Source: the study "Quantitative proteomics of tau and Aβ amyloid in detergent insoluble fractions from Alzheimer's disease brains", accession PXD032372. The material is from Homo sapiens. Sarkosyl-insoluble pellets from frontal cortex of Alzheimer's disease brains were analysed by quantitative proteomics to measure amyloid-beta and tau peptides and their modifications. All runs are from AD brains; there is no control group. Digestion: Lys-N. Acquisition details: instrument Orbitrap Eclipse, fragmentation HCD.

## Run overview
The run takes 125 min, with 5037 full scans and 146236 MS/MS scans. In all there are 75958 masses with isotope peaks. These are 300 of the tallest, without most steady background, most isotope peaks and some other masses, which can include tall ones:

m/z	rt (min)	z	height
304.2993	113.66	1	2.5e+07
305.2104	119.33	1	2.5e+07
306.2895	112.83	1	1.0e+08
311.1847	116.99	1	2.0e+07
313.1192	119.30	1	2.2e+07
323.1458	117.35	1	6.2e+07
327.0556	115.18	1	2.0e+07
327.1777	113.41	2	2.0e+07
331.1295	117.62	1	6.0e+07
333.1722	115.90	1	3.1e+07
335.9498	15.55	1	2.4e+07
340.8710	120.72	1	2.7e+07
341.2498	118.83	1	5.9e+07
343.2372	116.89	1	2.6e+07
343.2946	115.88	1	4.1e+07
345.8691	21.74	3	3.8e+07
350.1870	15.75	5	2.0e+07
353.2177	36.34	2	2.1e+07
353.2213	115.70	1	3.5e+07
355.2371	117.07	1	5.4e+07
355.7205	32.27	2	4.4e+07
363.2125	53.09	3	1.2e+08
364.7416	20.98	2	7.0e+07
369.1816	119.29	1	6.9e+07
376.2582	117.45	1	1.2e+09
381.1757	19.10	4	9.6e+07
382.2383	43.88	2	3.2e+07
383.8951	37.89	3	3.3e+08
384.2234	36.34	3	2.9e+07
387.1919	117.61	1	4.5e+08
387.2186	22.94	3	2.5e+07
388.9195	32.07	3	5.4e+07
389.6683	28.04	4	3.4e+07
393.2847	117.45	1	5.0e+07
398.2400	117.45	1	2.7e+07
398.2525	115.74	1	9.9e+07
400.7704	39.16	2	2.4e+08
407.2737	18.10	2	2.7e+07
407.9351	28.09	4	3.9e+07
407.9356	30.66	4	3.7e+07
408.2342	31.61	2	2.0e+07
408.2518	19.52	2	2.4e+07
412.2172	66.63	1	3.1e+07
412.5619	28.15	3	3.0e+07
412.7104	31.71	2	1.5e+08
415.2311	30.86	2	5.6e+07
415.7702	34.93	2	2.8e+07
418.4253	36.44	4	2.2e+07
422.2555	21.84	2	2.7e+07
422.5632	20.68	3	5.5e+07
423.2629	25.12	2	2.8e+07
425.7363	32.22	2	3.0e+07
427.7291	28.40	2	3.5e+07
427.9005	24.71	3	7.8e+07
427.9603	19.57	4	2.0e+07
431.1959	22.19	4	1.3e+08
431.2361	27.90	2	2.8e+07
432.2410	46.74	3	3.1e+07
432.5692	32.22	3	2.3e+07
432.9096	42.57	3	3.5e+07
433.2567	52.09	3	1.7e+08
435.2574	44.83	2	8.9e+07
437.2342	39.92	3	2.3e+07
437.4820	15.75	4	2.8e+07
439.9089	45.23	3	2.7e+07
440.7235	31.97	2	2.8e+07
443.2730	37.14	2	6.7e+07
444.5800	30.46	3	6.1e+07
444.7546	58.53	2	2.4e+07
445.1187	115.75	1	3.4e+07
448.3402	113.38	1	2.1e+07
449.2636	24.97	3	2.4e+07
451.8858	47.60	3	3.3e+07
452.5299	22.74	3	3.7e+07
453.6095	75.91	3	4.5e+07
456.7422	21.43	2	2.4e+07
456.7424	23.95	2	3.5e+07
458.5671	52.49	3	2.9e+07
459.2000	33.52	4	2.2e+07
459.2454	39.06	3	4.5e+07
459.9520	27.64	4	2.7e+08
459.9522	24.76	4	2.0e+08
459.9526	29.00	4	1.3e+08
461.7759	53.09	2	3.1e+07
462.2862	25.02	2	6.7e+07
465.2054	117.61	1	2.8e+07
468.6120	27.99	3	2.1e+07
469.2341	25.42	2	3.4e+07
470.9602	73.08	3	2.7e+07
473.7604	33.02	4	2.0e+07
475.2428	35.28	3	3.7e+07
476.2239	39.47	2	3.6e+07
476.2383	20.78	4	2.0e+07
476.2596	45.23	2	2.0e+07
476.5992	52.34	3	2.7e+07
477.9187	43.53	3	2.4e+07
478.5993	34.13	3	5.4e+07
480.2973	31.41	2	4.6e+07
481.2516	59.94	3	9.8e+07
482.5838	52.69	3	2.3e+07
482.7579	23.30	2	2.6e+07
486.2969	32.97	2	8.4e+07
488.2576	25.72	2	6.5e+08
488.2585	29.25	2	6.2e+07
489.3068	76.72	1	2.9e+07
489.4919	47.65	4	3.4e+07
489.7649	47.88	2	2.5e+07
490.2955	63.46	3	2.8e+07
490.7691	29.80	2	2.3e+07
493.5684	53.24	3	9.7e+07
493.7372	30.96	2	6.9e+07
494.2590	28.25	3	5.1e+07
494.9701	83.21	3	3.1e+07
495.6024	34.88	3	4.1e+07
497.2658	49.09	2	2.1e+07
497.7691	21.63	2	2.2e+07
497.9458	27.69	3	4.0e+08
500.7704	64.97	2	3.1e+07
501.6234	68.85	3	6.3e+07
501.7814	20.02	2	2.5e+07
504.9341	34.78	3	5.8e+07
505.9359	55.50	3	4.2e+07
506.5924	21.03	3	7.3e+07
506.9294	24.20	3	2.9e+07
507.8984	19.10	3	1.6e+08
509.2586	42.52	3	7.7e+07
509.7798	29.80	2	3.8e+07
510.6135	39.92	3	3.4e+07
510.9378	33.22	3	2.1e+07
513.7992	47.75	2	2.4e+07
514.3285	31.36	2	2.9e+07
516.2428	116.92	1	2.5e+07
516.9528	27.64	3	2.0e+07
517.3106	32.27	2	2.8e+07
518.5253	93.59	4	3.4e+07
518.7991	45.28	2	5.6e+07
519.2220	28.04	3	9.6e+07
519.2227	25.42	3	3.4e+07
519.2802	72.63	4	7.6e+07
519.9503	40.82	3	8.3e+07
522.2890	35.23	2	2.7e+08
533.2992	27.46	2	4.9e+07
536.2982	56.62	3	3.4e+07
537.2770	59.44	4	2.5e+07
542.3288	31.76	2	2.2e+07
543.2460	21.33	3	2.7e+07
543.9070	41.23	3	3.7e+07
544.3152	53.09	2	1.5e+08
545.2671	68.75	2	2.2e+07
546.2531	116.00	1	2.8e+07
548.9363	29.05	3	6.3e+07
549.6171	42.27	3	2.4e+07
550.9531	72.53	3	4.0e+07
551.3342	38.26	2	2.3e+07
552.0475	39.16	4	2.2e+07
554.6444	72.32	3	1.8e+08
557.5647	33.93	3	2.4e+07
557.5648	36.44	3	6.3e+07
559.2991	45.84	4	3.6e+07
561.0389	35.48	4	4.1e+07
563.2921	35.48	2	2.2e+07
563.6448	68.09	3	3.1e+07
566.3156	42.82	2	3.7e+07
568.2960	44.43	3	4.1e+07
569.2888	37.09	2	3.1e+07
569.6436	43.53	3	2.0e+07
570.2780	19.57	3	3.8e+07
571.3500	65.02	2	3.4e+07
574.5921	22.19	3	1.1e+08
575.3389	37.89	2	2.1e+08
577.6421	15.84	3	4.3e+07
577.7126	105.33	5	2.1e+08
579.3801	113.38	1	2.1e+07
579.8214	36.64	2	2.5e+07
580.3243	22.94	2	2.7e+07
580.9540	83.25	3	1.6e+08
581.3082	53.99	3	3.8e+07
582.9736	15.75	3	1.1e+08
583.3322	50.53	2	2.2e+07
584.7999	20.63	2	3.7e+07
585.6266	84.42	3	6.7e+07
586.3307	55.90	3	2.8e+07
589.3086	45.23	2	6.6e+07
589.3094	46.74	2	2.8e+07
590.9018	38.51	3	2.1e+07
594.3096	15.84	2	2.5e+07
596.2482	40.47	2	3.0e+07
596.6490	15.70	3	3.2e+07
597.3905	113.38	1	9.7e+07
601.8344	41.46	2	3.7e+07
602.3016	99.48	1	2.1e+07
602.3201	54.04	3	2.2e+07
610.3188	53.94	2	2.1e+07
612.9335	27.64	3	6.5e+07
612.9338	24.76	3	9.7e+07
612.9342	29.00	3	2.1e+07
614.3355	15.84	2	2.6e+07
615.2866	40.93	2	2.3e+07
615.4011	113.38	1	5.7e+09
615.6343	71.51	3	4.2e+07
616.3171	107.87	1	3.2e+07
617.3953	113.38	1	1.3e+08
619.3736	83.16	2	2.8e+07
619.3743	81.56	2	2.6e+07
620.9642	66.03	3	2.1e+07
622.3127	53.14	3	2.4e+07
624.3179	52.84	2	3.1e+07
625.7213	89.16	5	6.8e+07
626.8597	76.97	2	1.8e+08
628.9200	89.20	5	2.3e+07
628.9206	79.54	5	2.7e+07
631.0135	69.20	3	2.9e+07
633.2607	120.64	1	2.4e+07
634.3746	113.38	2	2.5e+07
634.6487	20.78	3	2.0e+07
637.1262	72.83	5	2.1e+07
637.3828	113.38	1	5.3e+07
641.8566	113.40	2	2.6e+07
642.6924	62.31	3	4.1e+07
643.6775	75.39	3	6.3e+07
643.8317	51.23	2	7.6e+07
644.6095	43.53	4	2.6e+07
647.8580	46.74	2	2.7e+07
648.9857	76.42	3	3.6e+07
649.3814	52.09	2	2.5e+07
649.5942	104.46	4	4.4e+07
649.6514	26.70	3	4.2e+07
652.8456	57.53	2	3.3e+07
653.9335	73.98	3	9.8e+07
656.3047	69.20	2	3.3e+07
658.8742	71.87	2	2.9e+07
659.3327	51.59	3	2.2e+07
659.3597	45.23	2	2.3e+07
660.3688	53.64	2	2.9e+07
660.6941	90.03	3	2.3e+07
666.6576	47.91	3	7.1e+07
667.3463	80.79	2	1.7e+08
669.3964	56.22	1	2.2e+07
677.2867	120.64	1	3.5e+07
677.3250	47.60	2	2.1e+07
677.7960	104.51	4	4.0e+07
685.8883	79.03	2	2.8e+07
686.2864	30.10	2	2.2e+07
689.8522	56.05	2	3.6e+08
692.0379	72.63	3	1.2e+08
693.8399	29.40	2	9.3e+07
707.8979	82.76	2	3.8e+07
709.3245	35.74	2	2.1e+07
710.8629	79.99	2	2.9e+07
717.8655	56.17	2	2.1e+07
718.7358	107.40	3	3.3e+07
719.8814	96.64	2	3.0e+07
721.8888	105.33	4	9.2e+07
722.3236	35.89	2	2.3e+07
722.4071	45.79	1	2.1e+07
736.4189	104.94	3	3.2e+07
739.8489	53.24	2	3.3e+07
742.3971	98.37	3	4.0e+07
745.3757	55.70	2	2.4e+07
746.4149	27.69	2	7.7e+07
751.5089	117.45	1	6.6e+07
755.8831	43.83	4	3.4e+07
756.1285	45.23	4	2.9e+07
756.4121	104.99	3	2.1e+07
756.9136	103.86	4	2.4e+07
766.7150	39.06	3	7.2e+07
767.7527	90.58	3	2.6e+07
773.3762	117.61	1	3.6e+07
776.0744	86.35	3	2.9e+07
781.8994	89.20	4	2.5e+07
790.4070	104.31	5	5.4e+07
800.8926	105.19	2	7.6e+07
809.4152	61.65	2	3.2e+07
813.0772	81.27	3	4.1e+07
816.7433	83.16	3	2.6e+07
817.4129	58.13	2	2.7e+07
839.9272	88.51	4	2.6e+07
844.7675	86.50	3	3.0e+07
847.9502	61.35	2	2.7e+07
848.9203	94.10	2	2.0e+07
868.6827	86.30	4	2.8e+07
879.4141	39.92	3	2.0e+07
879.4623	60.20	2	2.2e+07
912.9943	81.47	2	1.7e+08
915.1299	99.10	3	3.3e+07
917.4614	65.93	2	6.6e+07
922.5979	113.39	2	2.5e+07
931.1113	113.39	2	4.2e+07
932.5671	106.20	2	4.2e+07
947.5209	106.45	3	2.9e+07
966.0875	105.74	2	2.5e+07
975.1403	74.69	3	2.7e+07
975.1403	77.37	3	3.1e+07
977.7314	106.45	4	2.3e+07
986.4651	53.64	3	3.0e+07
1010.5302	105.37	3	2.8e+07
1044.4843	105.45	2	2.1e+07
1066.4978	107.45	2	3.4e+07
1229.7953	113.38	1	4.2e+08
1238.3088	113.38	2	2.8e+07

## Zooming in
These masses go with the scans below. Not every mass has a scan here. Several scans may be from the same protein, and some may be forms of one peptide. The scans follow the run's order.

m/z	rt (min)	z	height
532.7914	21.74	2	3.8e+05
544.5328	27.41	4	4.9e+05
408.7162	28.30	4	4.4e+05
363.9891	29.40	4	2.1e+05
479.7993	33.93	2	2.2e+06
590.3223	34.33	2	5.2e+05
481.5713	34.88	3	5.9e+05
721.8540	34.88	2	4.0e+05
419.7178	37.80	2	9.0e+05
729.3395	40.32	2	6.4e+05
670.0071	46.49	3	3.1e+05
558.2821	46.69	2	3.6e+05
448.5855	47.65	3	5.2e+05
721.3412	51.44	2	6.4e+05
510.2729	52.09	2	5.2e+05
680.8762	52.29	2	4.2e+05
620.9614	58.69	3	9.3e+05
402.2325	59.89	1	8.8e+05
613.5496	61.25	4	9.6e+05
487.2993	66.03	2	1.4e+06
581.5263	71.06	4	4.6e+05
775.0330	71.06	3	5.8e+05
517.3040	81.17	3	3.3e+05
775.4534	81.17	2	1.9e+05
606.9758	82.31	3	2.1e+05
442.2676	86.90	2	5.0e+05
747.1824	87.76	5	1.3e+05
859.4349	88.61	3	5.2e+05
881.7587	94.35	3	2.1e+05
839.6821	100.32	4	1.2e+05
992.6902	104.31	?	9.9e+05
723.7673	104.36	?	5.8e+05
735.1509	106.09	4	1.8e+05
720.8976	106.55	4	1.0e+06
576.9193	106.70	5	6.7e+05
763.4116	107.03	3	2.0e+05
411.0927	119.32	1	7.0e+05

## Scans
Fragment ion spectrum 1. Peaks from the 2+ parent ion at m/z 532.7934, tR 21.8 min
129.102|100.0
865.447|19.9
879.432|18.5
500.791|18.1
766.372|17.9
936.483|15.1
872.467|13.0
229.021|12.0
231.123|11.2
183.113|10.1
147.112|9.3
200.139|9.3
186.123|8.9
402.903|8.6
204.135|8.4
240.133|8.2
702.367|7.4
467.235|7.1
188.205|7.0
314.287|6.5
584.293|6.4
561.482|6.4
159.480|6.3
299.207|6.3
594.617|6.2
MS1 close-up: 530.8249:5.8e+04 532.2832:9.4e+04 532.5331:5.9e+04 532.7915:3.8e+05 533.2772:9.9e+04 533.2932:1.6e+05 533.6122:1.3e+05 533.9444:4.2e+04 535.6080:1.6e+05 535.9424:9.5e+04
Assignments: 147.112 is y1, 204.135 is y2, 766.372 is y7, 865.447 is y8, 936.483 is y9, 200.139 is b2, 299.207 is b3, 129.102 is y1-H2O, 186.123 is y2-H2O, 183.113 is b2-NH3, 584.293 is b6-NH3, 500.791 is parent-CH4SO++
Best hit: KAVSSQM[+15.9949]IGK (confidence 99%)

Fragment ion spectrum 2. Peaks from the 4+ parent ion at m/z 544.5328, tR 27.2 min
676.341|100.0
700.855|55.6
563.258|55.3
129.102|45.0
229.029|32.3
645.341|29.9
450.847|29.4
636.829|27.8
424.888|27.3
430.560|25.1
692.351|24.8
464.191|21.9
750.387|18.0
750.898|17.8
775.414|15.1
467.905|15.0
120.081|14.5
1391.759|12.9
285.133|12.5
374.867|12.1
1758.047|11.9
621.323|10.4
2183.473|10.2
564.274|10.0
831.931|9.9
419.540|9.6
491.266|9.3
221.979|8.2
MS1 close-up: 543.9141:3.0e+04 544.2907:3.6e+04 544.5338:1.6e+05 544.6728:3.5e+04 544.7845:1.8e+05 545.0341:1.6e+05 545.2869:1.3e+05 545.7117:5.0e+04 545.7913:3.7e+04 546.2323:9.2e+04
Assignments: 464.191 is y3, 563.258 is y4, 676.341 is y5, 775.414 is y6, 636.829 is b11++, 424.888 is b11+++, 700.855 is b12++, 750.387 is b13++, 120.081 is b2-H2O++, 692.351 is b12-NH3++
Best hit: KQTGEKGRIC[+57.0215]NQVLVC[+57.0215]ER (confidence 90%)

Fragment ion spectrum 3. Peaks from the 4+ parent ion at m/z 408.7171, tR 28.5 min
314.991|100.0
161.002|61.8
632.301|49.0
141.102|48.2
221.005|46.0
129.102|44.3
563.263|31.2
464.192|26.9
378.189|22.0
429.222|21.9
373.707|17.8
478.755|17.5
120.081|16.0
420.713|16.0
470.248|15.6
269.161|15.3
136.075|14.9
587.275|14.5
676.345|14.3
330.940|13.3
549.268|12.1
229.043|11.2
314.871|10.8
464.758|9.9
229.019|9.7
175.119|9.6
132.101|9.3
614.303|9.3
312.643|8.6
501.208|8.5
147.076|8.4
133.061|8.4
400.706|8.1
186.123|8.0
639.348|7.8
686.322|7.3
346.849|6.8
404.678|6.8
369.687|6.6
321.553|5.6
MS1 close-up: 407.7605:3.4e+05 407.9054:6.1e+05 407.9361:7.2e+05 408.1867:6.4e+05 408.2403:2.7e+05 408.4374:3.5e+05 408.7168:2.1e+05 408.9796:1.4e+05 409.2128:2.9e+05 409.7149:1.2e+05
Against scan 2, the neutral mass is about 543.26 Da lighter. The peaks in common include that scan's y3, y4 and y5. Moved by the same mass, divided by the ion's charge: scan 2's b12++ to 429.222 (b7++ here), b13++ to 478.755 (b8++ here).
Assignments: 175.119 is y1, 464.192 is y3, 563.263 is y4, 676.345 is y5, 186.123 is b2, 429.222 is b7++, 478.755 is b8++, 420.713 is b7-NH3++, 470.248 is b8-NH3++
Best hit: KGRIC[+57.0215]NQVLVC[+57.0215]ER (confidence 99%)

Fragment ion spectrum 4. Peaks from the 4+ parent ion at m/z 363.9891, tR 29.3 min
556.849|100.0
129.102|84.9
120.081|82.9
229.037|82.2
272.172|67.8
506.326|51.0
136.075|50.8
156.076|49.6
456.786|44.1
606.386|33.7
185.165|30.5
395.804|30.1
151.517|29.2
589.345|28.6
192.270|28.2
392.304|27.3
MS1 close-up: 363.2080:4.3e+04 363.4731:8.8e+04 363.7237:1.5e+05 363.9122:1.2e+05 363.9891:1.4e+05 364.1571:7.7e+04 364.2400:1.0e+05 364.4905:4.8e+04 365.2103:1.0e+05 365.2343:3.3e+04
Assignments: 272.172 is y2, 456.786 is y8++, 506.326 is y9++, 556.849 is y10++, 606.386 is y11++
Best hit: KLVTVIRSGVKPR (confidence 90%)

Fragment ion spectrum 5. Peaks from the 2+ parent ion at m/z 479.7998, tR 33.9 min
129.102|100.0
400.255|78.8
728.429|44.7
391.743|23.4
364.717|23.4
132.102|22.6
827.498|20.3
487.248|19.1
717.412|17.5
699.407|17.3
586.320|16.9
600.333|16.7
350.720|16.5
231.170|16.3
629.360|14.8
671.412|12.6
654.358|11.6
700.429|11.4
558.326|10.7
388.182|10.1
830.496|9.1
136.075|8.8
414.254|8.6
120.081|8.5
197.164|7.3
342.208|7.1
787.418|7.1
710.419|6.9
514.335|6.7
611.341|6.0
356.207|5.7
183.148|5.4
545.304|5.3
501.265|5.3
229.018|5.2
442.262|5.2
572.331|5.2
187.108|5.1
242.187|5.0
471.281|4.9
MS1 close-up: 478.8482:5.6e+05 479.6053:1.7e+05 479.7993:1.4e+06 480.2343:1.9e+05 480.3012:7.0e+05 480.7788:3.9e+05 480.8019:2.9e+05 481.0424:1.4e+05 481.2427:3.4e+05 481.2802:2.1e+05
Assignments: 132.102 is y1, 231.170 is y2, 717.412 is y7, 830.496 is y8, 242.187 is b2, 514.335 is b5, 629.360 is b6, 728.429 is b7, 364.717 is b7++, 827.498 is b8, 414.254 is b8++, 699.407 is y7-H2O, 710.419 is b7-H2O, 356.207 is b7-NH3++, 700.429 is a7, 471.281 is parent-NH3++, 388.182 is int(GSKD), 442.262 is int(KDVV)
Best hit: KLGSKDVVI (confidence 99%)

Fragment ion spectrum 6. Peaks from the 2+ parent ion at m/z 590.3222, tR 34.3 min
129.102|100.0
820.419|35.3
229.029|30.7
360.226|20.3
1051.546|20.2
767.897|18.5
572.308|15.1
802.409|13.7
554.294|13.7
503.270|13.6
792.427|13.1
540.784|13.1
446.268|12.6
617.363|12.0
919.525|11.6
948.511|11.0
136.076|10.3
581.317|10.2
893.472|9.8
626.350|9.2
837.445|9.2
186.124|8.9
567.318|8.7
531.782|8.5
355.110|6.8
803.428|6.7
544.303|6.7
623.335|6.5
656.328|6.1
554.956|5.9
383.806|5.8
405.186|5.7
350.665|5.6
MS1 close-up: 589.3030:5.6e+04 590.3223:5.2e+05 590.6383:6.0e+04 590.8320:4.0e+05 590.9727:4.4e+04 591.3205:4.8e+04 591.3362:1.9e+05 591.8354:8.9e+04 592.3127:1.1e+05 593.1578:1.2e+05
Assignments: 360.226 is y4, 617.363 is y7, 893.472 is y9, 1051.546 is y11, 186.124 is b2, 820.419 is b8, 948.511 is b9, 503.270 is b10++, 531.782 is b11++, 802.409 is b8-H2O, 792.427 is a8, 581.317 is parent-H2O++
Best hit: KGTFESGLKGGV (confidence 99%)

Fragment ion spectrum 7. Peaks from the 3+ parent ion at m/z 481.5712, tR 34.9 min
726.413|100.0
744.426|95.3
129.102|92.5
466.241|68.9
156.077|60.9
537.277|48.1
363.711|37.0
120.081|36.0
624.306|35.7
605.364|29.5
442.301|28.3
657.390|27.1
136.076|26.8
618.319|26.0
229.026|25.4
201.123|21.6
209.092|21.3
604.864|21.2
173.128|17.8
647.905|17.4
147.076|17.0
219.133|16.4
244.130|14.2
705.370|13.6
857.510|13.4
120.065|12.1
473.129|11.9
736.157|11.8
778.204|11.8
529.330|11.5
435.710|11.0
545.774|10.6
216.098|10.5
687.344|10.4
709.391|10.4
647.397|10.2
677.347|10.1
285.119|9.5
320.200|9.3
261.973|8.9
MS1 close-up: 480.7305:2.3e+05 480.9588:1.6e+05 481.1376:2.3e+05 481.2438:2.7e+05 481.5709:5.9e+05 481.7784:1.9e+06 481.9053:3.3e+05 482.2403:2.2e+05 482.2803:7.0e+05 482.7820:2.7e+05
Assignments: 147.076 is y1, 466.241 is y3, 537.277 is y4, 624.306 is y5, 618.319 is b5, 705.370 is b6, 687.344 is b6-H2O, 120.081 is immonium F, 136.076 is immonium Y
Best hit: KINFDSNSAYRQ (confidence 99%)
Likely interfering peptide: KTVISQSLS (2+), giving 219.133 is y2, 442.301 is b4, 529.330 is b5, 657.390 is b6, 744.426 is b7, 857.510 is b8

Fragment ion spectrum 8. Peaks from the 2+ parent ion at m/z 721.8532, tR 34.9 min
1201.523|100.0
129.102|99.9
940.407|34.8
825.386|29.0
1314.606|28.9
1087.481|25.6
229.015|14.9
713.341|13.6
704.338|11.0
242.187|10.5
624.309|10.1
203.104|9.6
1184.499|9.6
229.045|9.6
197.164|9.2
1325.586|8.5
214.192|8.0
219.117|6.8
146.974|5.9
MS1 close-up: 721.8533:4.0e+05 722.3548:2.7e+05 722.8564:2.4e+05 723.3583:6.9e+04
Assignments: 624.309 is y5, 825.386 is y7, 940.407 is y8, 1087.481 is y9, 1201.523 is y10, 1314.606 is y11, 242.187 is b2, 1184.499 is y10-NH3, 214.192 is a2, 713.341 is parent-NH3++
Best hit: KINFDSNSAYRQ (confidence 99%)

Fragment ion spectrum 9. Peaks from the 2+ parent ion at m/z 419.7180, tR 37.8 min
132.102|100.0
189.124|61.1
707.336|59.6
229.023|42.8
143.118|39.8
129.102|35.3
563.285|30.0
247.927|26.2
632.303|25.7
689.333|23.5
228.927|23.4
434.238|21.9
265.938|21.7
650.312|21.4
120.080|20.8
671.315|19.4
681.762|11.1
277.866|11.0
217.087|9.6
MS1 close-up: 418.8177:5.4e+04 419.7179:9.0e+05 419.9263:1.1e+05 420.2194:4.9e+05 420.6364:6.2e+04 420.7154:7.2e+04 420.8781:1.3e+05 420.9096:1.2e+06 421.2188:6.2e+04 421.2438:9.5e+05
Assignments: 132.102 is y1, 189.124 is y2, 434.238 is b4, 563.285 is b5, 650.312 is b6, 707.336 is b7, 632.303 is b6-H2O, 689.333 is b7-H2O, 120.080 is immonium F
Best hit: KGTFESGL (confidence 99%)

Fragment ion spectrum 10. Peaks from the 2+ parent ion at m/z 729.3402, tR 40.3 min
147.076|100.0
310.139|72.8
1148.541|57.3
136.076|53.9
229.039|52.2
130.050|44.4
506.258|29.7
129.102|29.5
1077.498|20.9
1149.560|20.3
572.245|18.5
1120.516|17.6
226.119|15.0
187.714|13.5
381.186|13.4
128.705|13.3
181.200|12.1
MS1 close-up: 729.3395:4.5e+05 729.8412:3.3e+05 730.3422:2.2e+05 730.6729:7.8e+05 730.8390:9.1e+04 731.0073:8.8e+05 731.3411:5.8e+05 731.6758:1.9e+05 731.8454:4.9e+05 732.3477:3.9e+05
Assignments: 147.076 is y1, 310.139 is y2, 506.258 is b4, 1077.498 is b9, 1148.541 is b10, 130.050 is y1-NH3, 226.119 is int(PQ), 572.245 is int(PQM[+15.9949]QA), 136.076 is immonium Y
Best hit: KEFTPQM[+15.9949]QAAYQ (confidence 90%)

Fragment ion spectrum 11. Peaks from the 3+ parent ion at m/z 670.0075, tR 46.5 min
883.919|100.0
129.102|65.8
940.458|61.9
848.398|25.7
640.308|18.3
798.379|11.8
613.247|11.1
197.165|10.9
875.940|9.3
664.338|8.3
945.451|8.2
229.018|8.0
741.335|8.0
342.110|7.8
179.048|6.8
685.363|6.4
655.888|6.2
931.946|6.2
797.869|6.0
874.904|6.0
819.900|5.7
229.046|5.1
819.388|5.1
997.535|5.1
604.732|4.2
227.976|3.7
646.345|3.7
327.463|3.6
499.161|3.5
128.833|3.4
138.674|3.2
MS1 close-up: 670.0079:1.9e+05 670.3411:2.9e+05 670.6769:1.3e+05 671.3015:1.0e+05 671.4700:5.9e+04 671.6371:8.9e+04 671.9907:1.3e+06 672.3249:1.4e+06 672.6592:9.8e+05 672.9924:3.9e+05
Assignments: 640.308 is y10++, 741.335 is y12++, 797.869 is y13++, 848.398 is y14++, 883.919 is y15++, 940.458 is y16++, 874.904 is y15-H2O++, 931.946 is y16-NH3++, 664.338 is parent-NH3+++
Best hit: KLATLSDQVNRRDFESE (confidence 90%)

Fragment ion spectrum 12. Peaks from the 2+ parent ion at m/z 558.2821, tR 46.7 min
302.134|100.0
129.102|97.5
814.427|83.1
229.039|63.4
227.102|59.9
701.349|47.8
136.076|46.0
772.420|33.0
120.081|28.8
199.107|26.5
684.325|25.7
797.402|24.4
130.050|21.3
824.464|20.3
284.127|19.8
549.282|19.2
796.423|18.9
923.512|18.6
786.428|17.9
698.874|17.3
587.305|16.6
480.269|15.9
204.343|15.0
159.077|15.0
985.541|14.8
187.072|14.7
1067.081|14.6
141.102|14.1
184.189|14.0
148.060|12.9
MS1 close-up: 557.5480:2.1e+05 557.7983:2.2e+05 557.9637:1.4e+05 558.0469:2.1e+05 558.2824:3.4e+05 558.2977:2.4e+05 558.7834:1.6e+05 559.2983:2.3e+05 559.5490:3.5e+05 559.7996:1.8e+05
Assignments: 302.134 is y3, 587.305 is b5, 701.349 is b6, 814.427 is b7, 187.072 is y2-H2O, 284.127 is y3-H2O, 199.107 is b2-NH3, 684.325 is b6-NH3, 796.423 is b7-H2O, 797.402 is b7-NH3, 549.282 is parent-H2O++, 227.102 is int(PE)
Best hit: KSEELNLPEG (confidence 90%)

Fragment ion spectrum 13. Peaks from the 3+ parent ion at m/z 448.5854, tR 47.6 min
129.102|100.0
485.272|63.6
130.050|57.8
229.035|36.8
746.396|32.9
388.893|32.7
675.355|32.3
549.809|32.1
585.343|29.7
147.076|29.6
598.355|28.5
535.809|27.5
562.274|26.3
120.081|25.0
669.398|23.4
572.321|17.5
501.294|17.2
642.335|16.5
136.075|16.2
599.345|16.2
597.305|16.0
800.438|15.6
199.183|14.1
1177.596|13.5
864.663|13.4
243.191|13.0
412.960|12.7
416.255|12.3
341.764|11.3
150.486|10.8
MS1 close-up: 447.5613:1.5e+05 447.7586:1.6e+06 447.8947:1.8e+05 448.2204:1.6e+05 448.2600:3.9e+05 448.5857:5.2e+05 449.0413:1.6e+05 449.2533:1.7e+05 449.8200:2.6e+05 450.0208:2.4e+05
Assignments: 147.076 is y1, 562.274 is y4, 675.355 is y5, 746.396 is y6, 485.272 is b4, 598.355 is b5, 669.398 is b6, 549.809 is b9++, 599.345 is b10++, 130.050 is y1-NH3
Best hit: KIQDLAIRC[+57.0215]VQ (confidence 99%)

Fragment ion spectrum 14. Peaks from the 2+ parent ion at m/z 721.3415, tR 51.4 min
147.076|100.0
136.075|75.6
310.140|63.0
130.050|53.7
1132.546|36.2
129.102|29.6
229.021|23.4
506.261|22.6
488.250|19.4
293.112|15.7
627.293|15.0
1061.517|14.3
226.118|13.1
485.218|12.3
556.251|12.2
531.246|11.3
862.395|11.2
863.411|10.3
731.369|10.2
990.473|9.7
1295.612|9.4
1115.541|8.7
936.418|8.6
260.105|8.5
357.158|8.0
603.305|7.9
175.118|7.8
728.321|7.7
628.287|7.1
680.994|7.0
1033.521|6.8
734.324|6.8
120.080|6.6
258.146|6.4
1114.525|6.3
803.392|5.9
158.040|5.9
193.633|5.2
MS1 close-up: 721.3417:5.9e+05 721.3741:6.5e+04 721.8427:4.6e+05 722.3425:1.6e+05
Relative to scan 10, this peptide measures about 16.00 Da lighter. Recurring here: scan 10's b4, y1 and y2. Shifted by that mass: scan 10's b9 to 1061.517, b10 to 1132.546.
Assignments: 147.076 is y1, 310.140 is y2, 936.418 is y8, 258.146 is b2, 506.261 is b4, 603.305 is b5, 731.369 is b6, 990.473 is b8, 1061.517 is b9, 1132.546 is b10, 1295.612 is b11, 130.050 is y1-NH3, 293.112 is y2-NH3, 488.250 is b4-H2O, 1114.525 is b10-H2O, 226.118 is int(PQ), 260.105 is int(QM), 357.158 is int(PQM), 485.218 is int(PQMQ), 556.251 is int(PQMQA), 627.293 is int(PQMQAA), 120.080 is immonium F, 136.075 is immonium Y
Best hit: KEFTPQMQAAYQ (confidence 99%)

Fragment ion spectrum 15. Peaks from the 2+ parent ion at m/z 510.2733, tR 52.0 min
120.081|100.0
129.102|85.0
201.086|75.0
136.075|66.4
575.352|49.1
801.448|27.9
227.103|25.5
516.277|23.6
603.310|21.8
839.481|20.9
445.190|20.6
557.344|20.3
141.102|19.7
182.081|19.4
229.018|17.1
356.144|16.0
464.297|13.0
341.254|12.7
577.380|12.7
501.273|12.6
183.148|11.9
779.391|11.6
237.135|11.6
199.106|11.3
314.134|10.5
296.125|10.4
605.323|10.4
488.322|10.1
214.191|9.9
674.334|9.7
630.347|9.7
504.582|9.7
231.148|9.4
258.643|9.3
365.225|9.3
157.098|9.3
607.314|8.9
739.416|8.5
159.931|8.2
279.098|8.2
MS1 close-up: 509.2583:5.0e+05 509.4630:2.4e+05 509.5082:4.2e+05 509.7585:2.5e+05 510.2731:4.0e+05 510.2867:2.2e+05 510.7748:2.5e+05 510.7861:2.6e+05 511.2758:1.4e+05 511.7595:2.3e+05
Assignments: 445.190 is y4, 341.254 is b3, 488.322 is b4, 575.352 is b5, 801.448 is b7, 201.086 is y2-H2O, 557.344 is b5-H2O, 214.191 is a2, 296.125 is int(SPE-H2O), 314.134 is int(SPE), 356.144 is int(PEE), 120.081 is immonium F
Best hit: KIVFSPEEA (confidence 99%)
Likely interfering peptide: KLTFDSSFSPNTGK (3+), giving 516.277 is y5, 603.310 is y6, 605.323 is b5, 779.391 is b7

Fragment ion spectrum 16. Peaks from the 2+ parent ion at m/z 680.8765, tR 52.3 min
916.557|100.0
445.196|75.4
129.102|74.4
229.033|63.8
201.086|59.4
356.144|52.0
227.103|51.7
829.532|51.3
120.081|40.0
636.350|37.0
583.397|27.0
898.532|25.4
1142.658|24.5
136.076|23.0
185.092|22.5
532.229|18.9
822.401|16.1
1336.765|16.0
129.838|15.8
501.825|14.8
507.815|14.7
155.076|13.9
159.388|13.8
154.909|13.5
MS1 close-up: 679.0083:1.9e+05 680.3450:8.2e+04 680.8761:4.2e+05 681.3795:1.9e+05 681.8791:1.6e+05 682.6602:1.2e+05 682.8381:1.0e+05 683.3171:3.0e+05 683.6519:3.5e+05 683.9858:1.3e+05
Compared with scan 15, the neutral mass is about 341.21 Da heavier. Recurring here: scan 15's y4. Shifted by that mass: scan 15's b4 to 829.532 (b8 here), b5 to 916.557 (b9 here), b7 to 1142.658 (b11 here).
Assignments: 445.196 is y4, 532.229 is y5, 583.397 is b6, 829.532 is b8, 916.557 is b9, 1142.658 is b11, 636.350 is b12++, 201.086 is y2-H2O, 185.092 is int(SP), 227.103 is int(PE), 356.144 is int(PEE), 120.081 is immonium F
Best hit: KGGVKIVFSPEEA (confidence 90%)

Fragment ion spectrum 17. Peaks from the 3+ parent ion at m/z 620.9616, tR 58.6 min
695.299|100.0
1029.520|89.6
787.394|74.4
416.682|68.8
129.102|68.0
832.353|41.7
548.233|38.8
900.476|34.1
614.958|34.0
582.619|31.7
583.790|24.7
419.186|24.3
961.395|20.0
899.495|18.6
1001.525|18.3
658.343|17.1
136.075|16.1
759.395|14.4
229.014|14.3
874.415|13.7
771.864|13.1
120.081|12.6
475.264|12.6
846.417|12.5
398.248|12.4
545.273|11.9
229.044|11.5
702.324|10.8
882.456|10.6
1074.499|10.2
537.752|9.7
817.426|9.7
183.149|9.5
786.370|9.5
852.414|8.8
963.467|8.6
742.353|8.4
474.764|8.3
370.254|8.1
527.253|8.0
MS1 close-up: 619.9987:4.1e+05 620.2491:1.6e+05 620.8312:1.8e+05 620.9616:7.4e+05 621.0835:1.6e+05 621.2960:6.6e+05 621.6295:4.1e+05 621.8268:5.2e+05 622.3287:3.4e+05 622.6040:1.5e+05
Assignments: 419.186 is y3, 548.233 is y4, 695.299 is y5, 832.353 is y6, 416.682 is y6++, 961.395 is y7, 1074.499 is y8, 537.752 is y8++, 702.324 is y11++, 874.415 is y14++, 545.273 is b5, 658.343 is b6, 787.394 is b7, 900.476 is b8, 1029.520 is b9, 583.790 is b10++, 786.370 is b13++, 771.864 is y12-NH3++, 527.253 is b5-H2O, 882.456 is b8-H2O, 759.395 is a7, 1001.525 is a9, 614.958 is parent-H2O+++, 120.081 is immonium F
Best hit: [+42.0106]-ASTRSIELEHFEERD (confidence 99%)

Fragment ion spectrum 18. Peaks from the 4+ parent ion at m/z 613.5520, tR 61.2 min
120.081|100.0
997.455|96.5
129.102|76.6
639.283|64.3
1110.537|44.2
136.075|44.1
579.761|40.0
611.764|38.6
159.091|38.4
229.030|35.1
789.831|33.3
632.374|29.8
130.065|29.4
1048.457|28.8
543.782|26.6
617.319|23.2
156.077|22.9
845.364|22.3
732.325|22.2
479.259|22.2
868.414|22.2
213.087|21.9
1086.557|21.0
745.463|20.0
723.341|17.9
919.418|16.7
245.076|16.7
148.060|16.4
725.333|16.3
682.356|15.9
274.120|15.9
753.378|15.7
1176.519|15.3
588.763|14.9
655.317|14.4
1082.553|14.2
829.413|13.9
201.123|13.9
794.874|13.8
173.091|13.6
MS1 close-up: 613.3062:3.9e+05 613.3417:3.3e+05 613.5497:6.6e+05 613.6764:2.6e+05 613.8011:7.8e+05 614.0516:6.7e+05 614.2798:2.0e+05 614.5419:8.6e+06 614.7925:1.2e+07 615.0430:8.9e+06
Assignments: 919.418 is y8, 1048.457 is y9, 1176.519 is y10, 588.763 is y10++, 639.283 is y11++, 732.325 is y12++, 789.831 is y13++, 129.102 is b2++, 632.374 is b5, 745.463 is b6, 579.761 is y10-H2O++, 845.364 is y14-NH3++, 245.076 is int(ED), 120.081 is immonium F, 159.091 is immonium W
Best hit: KKIFDLQDWTQEDERDKDAA (confidence 90%)

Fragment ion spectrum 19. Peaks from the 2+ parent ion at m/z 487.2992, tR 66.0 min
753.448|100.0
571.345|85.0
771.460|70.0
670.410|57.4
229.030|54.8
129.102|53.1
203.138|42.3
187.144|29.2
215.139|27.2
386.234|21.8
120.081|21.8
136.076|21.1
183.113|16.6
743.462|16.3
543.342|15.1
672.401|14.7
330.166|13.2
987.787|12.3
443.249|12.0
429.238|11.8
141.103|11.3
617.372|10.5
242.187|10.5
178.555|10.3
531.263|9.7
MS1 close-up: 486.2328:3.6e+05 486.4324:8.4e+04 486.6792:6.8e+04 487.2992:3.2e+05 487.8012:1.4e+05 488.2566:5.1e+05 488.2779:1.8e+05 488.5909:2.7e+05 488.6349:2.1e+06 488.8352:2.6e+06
Assignments: 203.138 is y2, 242.187 is b2, 571.345 is b5, 670.410 is b6, 771.460 is b7, 386.234 is b7++, 753.448 is b7-H2O, 743.462 is a7, 187.144 is int(TL-CO), 215.139 is int(TL), 330.166 is int(LSE), 429.238 is int(SEIV), 443.249 is int(LSEI)
Best hit: KLSEIVTLA (confidence 95%)

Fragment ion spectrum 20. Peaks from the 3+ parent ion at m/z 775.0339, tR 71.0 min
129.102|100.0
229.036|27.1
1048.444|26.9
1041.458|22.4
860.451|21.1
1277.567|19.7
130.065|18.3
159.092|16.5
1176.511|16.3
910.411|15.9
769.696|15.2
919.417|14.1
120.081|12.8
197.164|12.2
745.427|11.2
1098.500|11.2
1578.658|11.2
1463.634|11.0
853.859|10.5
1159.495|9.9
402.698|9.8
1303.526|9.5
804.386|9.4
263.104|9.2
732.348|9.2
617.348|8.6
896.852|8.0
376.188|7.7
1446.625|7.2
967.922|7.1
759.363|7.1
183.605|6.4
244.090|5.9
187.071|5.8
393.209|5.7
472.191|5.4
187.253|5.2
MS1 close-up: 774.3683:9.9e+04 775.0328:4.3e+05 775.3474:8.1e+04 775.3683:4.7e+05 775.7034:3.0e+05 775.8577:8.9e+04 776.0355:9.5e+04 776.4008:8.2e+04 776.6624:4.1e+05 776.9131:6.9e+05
Compared with scan 18, this peptide measures about 128.10 Da lighter. The peaks in common include scan 18's y8, y9 and y10.
Assignments: 804.386 is y7, 402.698 is y7++, 919.417 is y8, 1048.444 is y9, 1176.511 is y10, 1277.567 is y11, 1463.634 is y12, 1578.658 is y13, 853.859 is y14++, 910.411 is y15++, 967.922 is y16++, 1041.458 is y17++, 745.427 is b6, 860.451 is b7, 1159.495 is y10-NH3, 1446.625 is y12-NH3, 187.071 is int(DA), 263.104 is int(FD), 376.188 is int(IFD), 120.081 is immonium F, 159.092 is immonium W
Best hit: KIFDLQDWTQEDERDKDAA (confidence 99%)

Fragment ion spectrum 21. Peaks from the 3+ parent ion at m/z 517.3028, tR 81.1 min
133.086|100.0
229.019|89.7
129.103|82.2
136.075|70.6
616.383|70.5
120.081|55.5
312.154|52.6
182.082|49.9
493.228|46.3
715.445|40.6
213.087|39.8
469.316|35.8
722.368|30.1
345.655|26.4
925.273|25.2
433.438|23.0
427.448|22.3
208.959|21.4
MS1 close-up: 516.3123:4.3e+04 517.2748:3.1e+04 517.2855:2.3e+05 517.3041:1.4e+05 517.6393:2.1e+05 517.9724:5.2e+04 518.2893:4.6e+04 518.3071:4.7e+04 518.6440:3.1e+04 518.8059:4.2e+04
Assignments: 182.082 is y1, 493.228 is y4, 722.368 is y6, 469.316 is b4, 616.383 is b5, 715.445 is b6, 213.087 is int(PD), 312.154 is int(PDV), 120.081 is immonium F, 136.075 is immonium Y
Best hit: KNILFVITKPDVY (confidence 99%)

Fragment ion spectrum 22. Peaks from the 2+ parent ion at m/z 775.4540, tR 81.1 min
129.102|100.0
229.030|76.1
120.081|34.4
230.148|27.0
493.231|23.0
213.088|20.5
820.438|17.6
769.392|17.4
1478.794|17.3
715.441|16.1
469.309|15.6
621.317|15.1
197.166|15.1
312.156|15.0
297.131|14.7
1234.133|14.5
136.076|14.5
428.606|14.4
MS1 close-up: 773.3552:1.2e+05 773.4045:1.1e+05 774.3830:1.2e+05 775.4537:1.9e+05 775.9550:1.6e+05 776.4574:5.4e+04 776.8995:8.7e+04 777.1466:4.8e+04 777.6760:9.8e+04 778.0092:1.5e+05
The same neutral mass as scan 21, in a different charge state and at about the same time. Recurring here: that scan's b4, b6 and y4.
Assignments: 493.231 is y4, 621.317 is y5, 469.309 is b4, 715.441 is b6, 312.156 is int(PDV), 120.081 is immonium F, 136.076 is immonium Y
Best hit: KNILFVITKPDVY (confidence 90%)

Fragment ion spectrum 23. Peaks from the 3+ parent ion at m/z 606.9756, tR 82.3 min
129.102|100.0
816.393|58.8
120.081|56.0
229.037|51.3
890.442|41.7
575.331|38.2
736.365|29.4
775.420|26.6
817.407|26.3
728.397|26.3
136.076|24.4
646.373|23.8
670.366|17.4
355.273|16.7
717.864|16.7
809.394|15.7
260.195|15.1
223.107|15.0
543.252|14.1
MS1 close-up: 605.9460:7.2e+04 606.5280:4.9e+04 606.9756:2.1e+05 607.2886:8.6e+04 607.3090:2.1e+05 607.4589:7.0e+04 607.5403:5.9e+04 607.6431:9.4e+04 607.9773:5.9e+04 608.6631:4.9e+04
Assignments: 575.331 is y5, 646.373 is y6, 775.420 is y7, 890.442 is y8, 355.273 is b3, 816.393 is b7, 736.365 is b13++
Best hit: KILAC[+57.0215]DDLDEAARMVV (confidence 90%)

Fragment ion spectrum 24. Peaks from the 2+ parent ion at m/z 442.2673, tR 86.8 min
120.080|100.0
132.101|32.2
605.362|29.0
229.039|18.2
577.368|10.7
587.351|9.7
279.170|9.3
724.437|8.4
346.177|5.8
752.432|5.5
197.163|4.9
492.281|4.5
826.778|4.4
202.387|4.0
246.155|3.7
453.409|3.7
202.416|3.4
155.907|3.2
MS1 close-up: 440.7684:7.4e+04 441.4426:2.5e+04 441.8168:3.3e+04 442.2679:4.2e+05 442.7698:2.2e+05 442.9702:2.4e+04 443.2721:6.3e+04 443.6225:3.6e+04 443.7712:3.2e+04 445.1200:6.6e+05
Assignments: 132.101 is y1, 279.170 is y2, 492.281 is b4, 605.362 is b5, 752.432 is b6, 587.351 is b5-H2O, 577.368 is a5, 724.437 is a6, 120.080 is immonium F
Best hit: KLYSLFL (confidence 95%)

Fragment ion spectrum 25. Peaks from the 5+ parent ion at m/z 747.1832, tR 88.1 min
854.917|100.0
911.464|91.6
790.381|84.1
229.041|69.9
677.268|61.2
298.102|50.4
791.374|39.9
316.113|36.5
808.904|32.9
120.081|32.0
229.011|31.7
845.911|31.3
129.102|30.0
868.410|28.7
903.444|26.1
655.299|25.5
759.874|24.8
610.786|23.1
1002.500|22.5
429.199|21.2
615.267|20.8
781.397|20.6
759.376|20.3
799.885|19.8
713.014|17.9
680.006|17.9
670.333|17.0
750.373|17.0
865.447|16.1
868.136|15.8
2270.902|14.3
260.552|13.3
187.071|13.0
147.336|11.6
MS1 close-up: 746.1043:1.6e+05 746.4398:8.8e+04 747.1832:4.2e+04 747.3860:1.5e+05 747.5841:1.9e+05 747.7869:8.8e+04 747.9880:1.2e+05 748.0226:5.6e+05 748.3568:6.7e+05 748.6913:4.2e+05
Assignments: 677.268 is y5, 790.381 is y6, 903.444 is y7, 1002.500 is y8, 610.786 is b10++, 759.376 is b13++, 808.904 is b14++, 865.447 is b15++, 655.299 is b5-NH3, 750.373 is b13-H2O++, 799.885 is b14-H2O++, 120.081 is immonium F, 759.874 is b13++ iso1
Best hit: KREEEEFNTGPLSVLTQSVKNNTQVLINC[+57.0215]RNN (confidence 60%)

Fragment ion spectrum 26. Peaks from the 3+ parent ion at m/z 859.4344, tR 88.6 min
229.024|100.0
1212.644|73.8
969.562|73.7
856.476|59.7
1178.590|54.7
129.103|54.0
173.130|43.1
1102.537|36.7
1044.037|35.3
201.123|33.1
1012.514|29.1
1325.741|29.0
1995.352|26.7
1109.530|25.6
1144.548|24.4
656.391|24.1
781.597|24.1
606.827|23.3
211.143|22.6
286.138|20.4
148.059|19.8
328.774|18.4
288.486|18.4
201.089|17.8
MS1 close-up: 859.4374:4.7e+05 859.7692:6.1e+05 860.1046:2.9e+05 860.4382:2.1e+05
Assignments: 656.391 is b6, 856.476 is b8, 969.562 is b9, 1212.644 is b11, 606.827 is b11++, 1325.741 is b12, 1044.037 is b19++, 211.143 is b2-NH3, 1178.590 is b22-H2O++, 173.130 is int(SL-CO), 201.089 is int(EA), 201.123 is int(SL)
Best hit: KVVSLEAELQDISSQESKDEASLA (confidence 90%)

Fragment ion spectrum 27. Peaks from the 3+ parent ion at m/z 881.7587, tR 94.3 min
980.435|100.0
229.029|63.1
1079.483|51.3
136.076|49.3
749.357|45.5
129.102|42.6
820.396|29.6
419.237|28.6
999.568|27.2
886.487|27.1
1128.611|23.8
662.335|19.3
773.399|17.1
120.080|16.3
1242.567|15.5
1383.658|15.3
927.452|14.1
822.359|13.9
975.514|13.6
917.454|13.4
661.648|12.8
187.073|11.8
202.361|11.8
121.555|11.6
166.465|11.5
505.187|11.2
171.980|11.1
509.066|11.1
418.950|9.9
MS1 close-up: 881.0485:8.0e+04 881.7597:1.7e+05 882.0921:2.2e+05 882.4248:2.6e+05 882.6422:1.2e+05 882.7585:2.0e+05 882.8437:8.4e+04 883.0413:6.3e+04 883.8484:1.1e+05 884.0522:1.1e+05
Assignments: 419.237 is y3, 662.335 is y5, 749.357 is y6, 820.396 is y7, 980.435 is y8, 1079.483 is y9, 1242.567 is y10, 773.399 is b7, 886.487 is b8, 999.568 is b9, 1128.611 is b10, 120.080 is immonium F, 136.076 is immonium Y
Best hit: KVTSLDELLEGESYVC[+57.0215]ASNEPFR (confidence 99%)

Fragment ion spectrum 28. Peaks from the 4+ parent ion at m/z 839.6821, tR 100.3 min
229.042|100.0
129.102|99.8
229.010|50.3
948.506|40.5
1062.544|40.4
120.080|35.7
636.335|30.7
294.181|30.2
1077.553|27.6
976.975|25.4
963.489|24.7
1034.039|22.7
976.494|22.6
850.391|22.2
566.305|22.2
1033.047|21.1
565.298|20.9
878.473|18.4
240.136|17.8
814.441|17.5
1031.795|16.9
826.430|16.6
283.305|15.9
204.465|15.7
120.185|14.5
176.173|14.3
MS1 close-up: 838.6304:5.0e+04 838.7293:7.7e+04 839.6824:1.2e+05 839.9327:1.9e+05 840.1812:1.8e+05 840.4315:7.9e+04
Assignments: 294.181 is y2, 565.298 is y5, 636.335 is y6, 948.506 is y9, 850.391 is b8, 963.489 is b9, 1062.544 is b10, 976.494 is b18++, 1033.047 is b19++, 120.080 is immonium F
Best hit: KSPASDTYIVFGEAKIEDLSQQAQLAAAEKF (confidence 90%)

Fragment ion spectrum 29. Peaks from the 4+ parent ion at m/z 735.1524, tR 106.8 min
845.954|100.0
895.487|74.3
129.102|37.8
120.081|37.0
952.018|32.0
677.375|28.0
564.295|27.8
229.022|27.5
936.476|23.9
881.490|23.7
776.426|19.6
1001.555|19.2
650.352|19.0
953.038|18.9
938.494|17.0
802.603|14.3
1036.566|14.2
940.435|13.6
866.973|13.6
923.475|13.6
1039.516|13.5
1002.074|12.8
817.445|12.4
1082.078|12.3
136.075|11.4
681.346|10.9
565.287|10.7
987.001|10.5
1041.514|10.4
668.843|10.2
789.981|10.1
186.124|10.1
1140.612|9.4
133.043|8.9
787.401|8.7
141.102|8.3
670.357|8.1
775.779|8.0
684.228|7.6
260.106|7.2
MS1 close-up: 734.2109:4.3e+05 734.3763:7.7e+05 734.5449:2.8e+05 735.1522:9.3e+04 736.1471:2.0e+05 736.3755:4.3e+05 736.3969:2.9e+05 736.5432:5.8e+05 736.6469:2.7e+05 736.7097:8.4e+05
Assignments: 564.295 is y5, 677.375 is y6, 936.476 is y8, 650.352 is b5, 845.954 is b14++, 895.487 is b15++, 952.018 is b16++, 1001.555 is b17++, 260.106 is int(VC[+57.0215]), 120.081 is immonium F, 133.043 is immonium C(cam)
Best hit: KLH[+57.0215]VDPENFRLLGNVLVC[+57.0215]VLARNFG (confidence 15%); else KLHVD[+57.0215]PENFRLLGNVLVC[+57.0215]VLARNFG (confidence 10%); else K[+57.0215]LHVDPENFRLLGNVLVC[+57.0215]VLARNFG (confidence 5%)
These differ only in where the modification sits.

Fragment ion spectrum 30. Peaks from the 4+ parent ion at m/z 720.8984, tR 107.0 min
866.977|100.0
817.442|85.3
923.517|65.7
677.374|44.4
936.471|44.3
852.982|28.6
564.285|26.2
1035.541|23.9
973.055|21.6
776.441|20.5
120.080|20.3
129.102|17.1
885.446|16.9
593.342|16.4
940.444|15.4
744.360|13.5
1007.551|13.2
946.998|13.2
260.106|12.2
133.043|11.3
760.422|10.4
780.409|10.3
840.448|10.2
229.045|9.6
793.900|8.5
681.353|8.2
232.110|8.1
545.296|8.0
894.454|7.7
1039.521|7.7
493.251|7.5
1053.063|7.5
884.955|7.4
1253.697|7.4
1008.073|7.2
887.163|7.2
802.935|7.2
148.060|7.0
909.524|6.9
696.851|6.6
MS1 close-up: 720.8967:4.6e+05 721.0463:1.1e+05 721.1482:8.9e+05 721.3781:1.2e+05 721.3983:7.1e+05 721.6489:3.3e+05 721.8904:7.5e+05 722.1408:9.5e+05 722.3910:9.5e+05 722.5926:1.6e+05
Assignments: 493.251 is y4, 564.285 is y5, 677.374 is y6, 776.441 is y7, 936.471 is y8, 1035.541 is y9, 593.342 is b5, 760.422 is b13++, 817.442 is b14++, 545.296 is b14+++, 866.977 is b15++, 923.517 is b16++, 973.055 is b17++, 1053.063 is b18++, 232.110 is int(VC[+57.0215]-CO), 260.106 is int(VC[+57.0215]), 120.080 is immonium F, 133.043 is immonium C(cam)
Best hit: KLHVDPENFRLLGNVLVC[+57.0215]VLARNFG (confidence 90%)

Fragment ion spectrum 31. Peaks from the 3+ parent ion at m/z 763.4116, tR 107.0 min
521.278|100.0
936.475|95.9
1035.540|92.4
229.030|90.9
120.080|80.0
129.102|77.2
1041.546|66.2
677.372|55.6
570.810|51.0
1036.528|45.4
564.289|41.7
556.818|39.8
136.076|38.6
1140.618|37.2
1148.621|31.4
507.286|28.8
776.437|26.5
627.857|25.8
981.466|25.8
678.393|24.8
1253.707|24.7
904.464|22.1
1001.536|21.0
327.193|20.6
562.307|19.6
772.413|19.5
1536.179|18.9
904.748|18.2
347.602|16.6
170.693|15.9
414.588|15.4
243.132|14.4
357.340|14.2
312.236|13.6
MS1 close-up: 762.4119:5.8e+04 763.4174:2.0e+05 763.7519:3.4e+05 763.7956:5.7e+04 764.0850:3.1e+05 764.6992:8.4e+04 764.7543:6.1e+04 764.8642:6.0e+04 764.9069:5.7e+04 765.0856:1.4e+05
Relative to scan 30, the neutral mass is about 592.35 Da lighter. The peaks in common include scan 30's y5, y6, y7, y8 and y9. Shifted by that mass, divided by the ion's charge: that scan's b14++ to 521.278 (b9++ here), b15++ to 570.810 (b10++ here).
Assignments: 564.289 is y5, 677.372 is y6, 776.437 is y7, 936.475 is y8, 1035.540 is y9, 1148.621 is y10, 1041.546 is b9, 521.278 is b9++, 1140.618 is b10, 570.810 is b10++, 1253.707 is b11, 562.307 is b10-NH3++, 120.080 is immonium F
Best hit: PENFRLLGNVLVC[+57.0215]VLARNFG (confidence 90%)

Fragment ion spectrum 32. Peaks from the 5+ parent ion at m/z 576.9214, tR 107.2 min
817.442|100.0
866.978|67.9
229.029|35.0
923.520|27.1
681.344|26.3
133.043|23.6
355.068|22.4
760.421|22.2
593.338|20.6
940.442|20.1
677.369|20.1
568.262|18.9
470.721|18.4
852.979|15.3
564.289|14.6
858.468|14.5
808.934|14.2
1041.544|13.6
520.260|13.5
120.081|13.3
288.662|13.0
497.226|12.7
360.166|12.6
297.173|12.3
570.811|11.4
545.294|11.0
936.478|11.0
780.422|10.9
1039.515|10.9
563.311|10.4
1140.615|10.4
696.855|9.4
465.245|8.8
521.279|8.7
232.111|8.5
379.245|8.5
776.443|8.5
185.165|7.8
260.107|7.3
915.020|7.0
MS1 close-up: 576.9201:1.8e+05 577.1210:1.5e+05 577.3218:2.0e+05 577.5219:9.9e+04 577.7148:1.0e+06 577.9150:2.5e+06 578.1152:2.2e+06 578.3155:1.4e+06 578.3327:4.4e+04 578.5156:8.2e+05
Same neutral mass as scan 30, at another charge and at about the same time. The peaks in common include that scan's b14++, b14+++, b15++, b16++, y5, y6, y7 and y8.
Assignments: 564.289 is y5, 677.369 is y6, 776.443 is y7, 936.478 is y8, 379.245 is b3, 593.338 is b5, 297.173 is b5++, 760.421 is b13++, 817.442 is b14++, 545.294 is b14+++, 866.978 is b15++, 923.520 is b16++, 288.662 is b5-NH3++, 808.934 is b14-NH3++, 858.468 is b15-NH3++, 232.111 is int(VC[+57.0215]-CO), 260.107 is int(VC[+57.0215]), 465.245 is int(LHVD), 120.081 is immonium F, 133.043 is immonium C(cam)
Best hit: KLHVDPENFRLLGNVLVC[+57.0215]VLARNFG (confidence 90%)

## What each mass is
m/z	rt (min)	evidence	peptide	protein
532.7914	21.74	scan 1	KAVSSQM[+15.9949]IGK	SUCLA2
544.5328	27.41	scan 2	KQTGEKGRIC[+57.0215]NQVLVC[+57.0215]ER	SUCLA2
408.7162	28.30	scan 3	KGRIC[+57.0215]NQVLVC[+57.0215]ER	SUCLA2
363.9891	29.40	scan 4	KLVTVIRSGVKPR	DCLK2
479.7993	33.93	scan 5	KLGSKDVVI	SUCLA2
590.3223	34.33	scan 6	KGTFESGLKGGV	SUCLA2
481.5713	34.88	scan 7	KINFDSNSAYRQ	SUCLA2
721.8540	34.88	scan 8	KINFDSNSAYRQ	SUCLA2
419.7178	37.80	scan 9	KGTFESGL	SUCLA2
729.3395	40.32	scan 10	KEFTPQM[+15.9949]QAAYQ	HBD (or a close relative)
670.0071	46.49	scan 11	KLATLSDQVNRRDFESE	MYO18A
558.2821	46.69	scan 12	KSEELNLPEG	MYO18A
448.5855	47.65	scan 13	KIQDLAIRC[+57.0215]VQ	MYO18A
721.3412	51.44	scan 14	KEFTPQMQAAYQ	HBD (or a close relative)
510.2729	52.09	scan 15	KIVFSPEEA	SUCLA2
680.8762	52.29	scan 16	KGGVKIVFSPEEA	SUCLA2
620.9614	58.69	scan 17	[+42.0106]-ASTRSIELEHFEERD	DCLK2
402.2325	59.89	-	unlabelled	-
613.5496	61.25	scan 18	KKIFDLQDWTQEDERDKDAA	SUCLA2
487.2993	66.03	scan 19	KLSEIVTLA	SUCLA2
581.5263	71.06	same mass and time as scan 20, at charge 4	KIFDLQDWTQEDERDKDAA	SUCLA2
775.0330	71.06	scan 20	KIFDLQDWTQEDERDKDAA	SUCLA2
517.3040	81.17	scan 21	KNILFVITKPDVY	NACA (or a close relative)
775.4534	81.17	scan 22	KNILFVITKPDVY	NACA (or a close relative)
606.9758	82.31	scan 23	KILAC[+57.0215]DDLDEAARMVV	SUCLA2
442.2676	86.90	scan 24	KLYSLFL	SUCLA2 (or a close relative)
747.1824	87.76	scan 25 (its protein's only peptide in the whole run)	KREEEEFNTGPLSVLTQSVKNNTQVLINC[+57.0215]RNN (uncertain)	SNRPD2, if the peptide is right (rests on one peptide)
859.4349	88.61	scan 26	KVVSLEAELQDISSQESKDEASLA	MYO18A
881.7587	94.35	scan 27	KVTSLDELLEGESYVC[+57.0215]ASNEPFR	DCLK2
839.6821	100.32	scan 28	KSPASDTYIVFGEAKIEDLSQQAQLAAAEKF	NACA
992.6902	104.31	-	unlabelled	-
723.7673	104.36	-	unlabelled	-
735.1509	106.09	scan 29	KLH[+57.0215]VDPENFRLLGNVLVC[+57.0215]VLARNFG (only a guess)	HBD (or a close relative), if the peptide is right
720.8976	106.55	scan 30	KLHVDPENFRLLGNVLVC[+57.0215]VLARNFG	HBD (or a close relative)
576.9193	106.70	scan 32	KLHVDPENFRLLGNVLVC[+57.0215]VLARNFG	HBD (or a close relative)
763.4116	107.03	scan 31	PENFRLLGNVLVC[+57.0215]VLARNFG	HBD (or a close relative)
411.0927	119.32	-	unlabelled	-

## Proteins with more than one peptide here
- Scans 1, 2, 3, 5, 6, 7, 8, 9, 15, 16, 18, 19, 20, 23 and 24: 14 peptides of Succinate--CoA ligase [ADP-forming] subunit beta, mitochondrial (SUCLA2, Q9P2R7). These scans cover residues 89-97, 108-138, 143-160, 242-248, 274-305 and 426-450 of its 463 residues. 1 of the peptides could also come from a close relative.
- Scans 4, 17 and 27: 3 peptides of Serine/threonine-protein kinase DCLK2 (DCLK2, Q8N568). These scans cover residues 2-16, 131-153 and 197-209 of its 766 residues.
- Scans 10, 14, 30, 31 and 32: 3 peptides of Hemoglobin subunit delta (HBD, P02042). These scans cover residues 96-132 of its 147 residues. Scan 29 may belong here too.
- Scans 11, 12, 13 and 26: 4 peptides of Unconventional myosin-XVIIIa (MYO18A, Q92614). These scans cover residues 367-376, 1212-1222, 1515-1538 and 1635-1651 of its 2054 residues.
- Scans 21, 22 and 28: 2 peptides of Nascent polypeptide-associated complex subunit alpha, muscle-specific form (NACA, E9PAV3). These scans cover residues 1963-2006 of its 2078 residues. 1 of the peptides could also come from a close relative.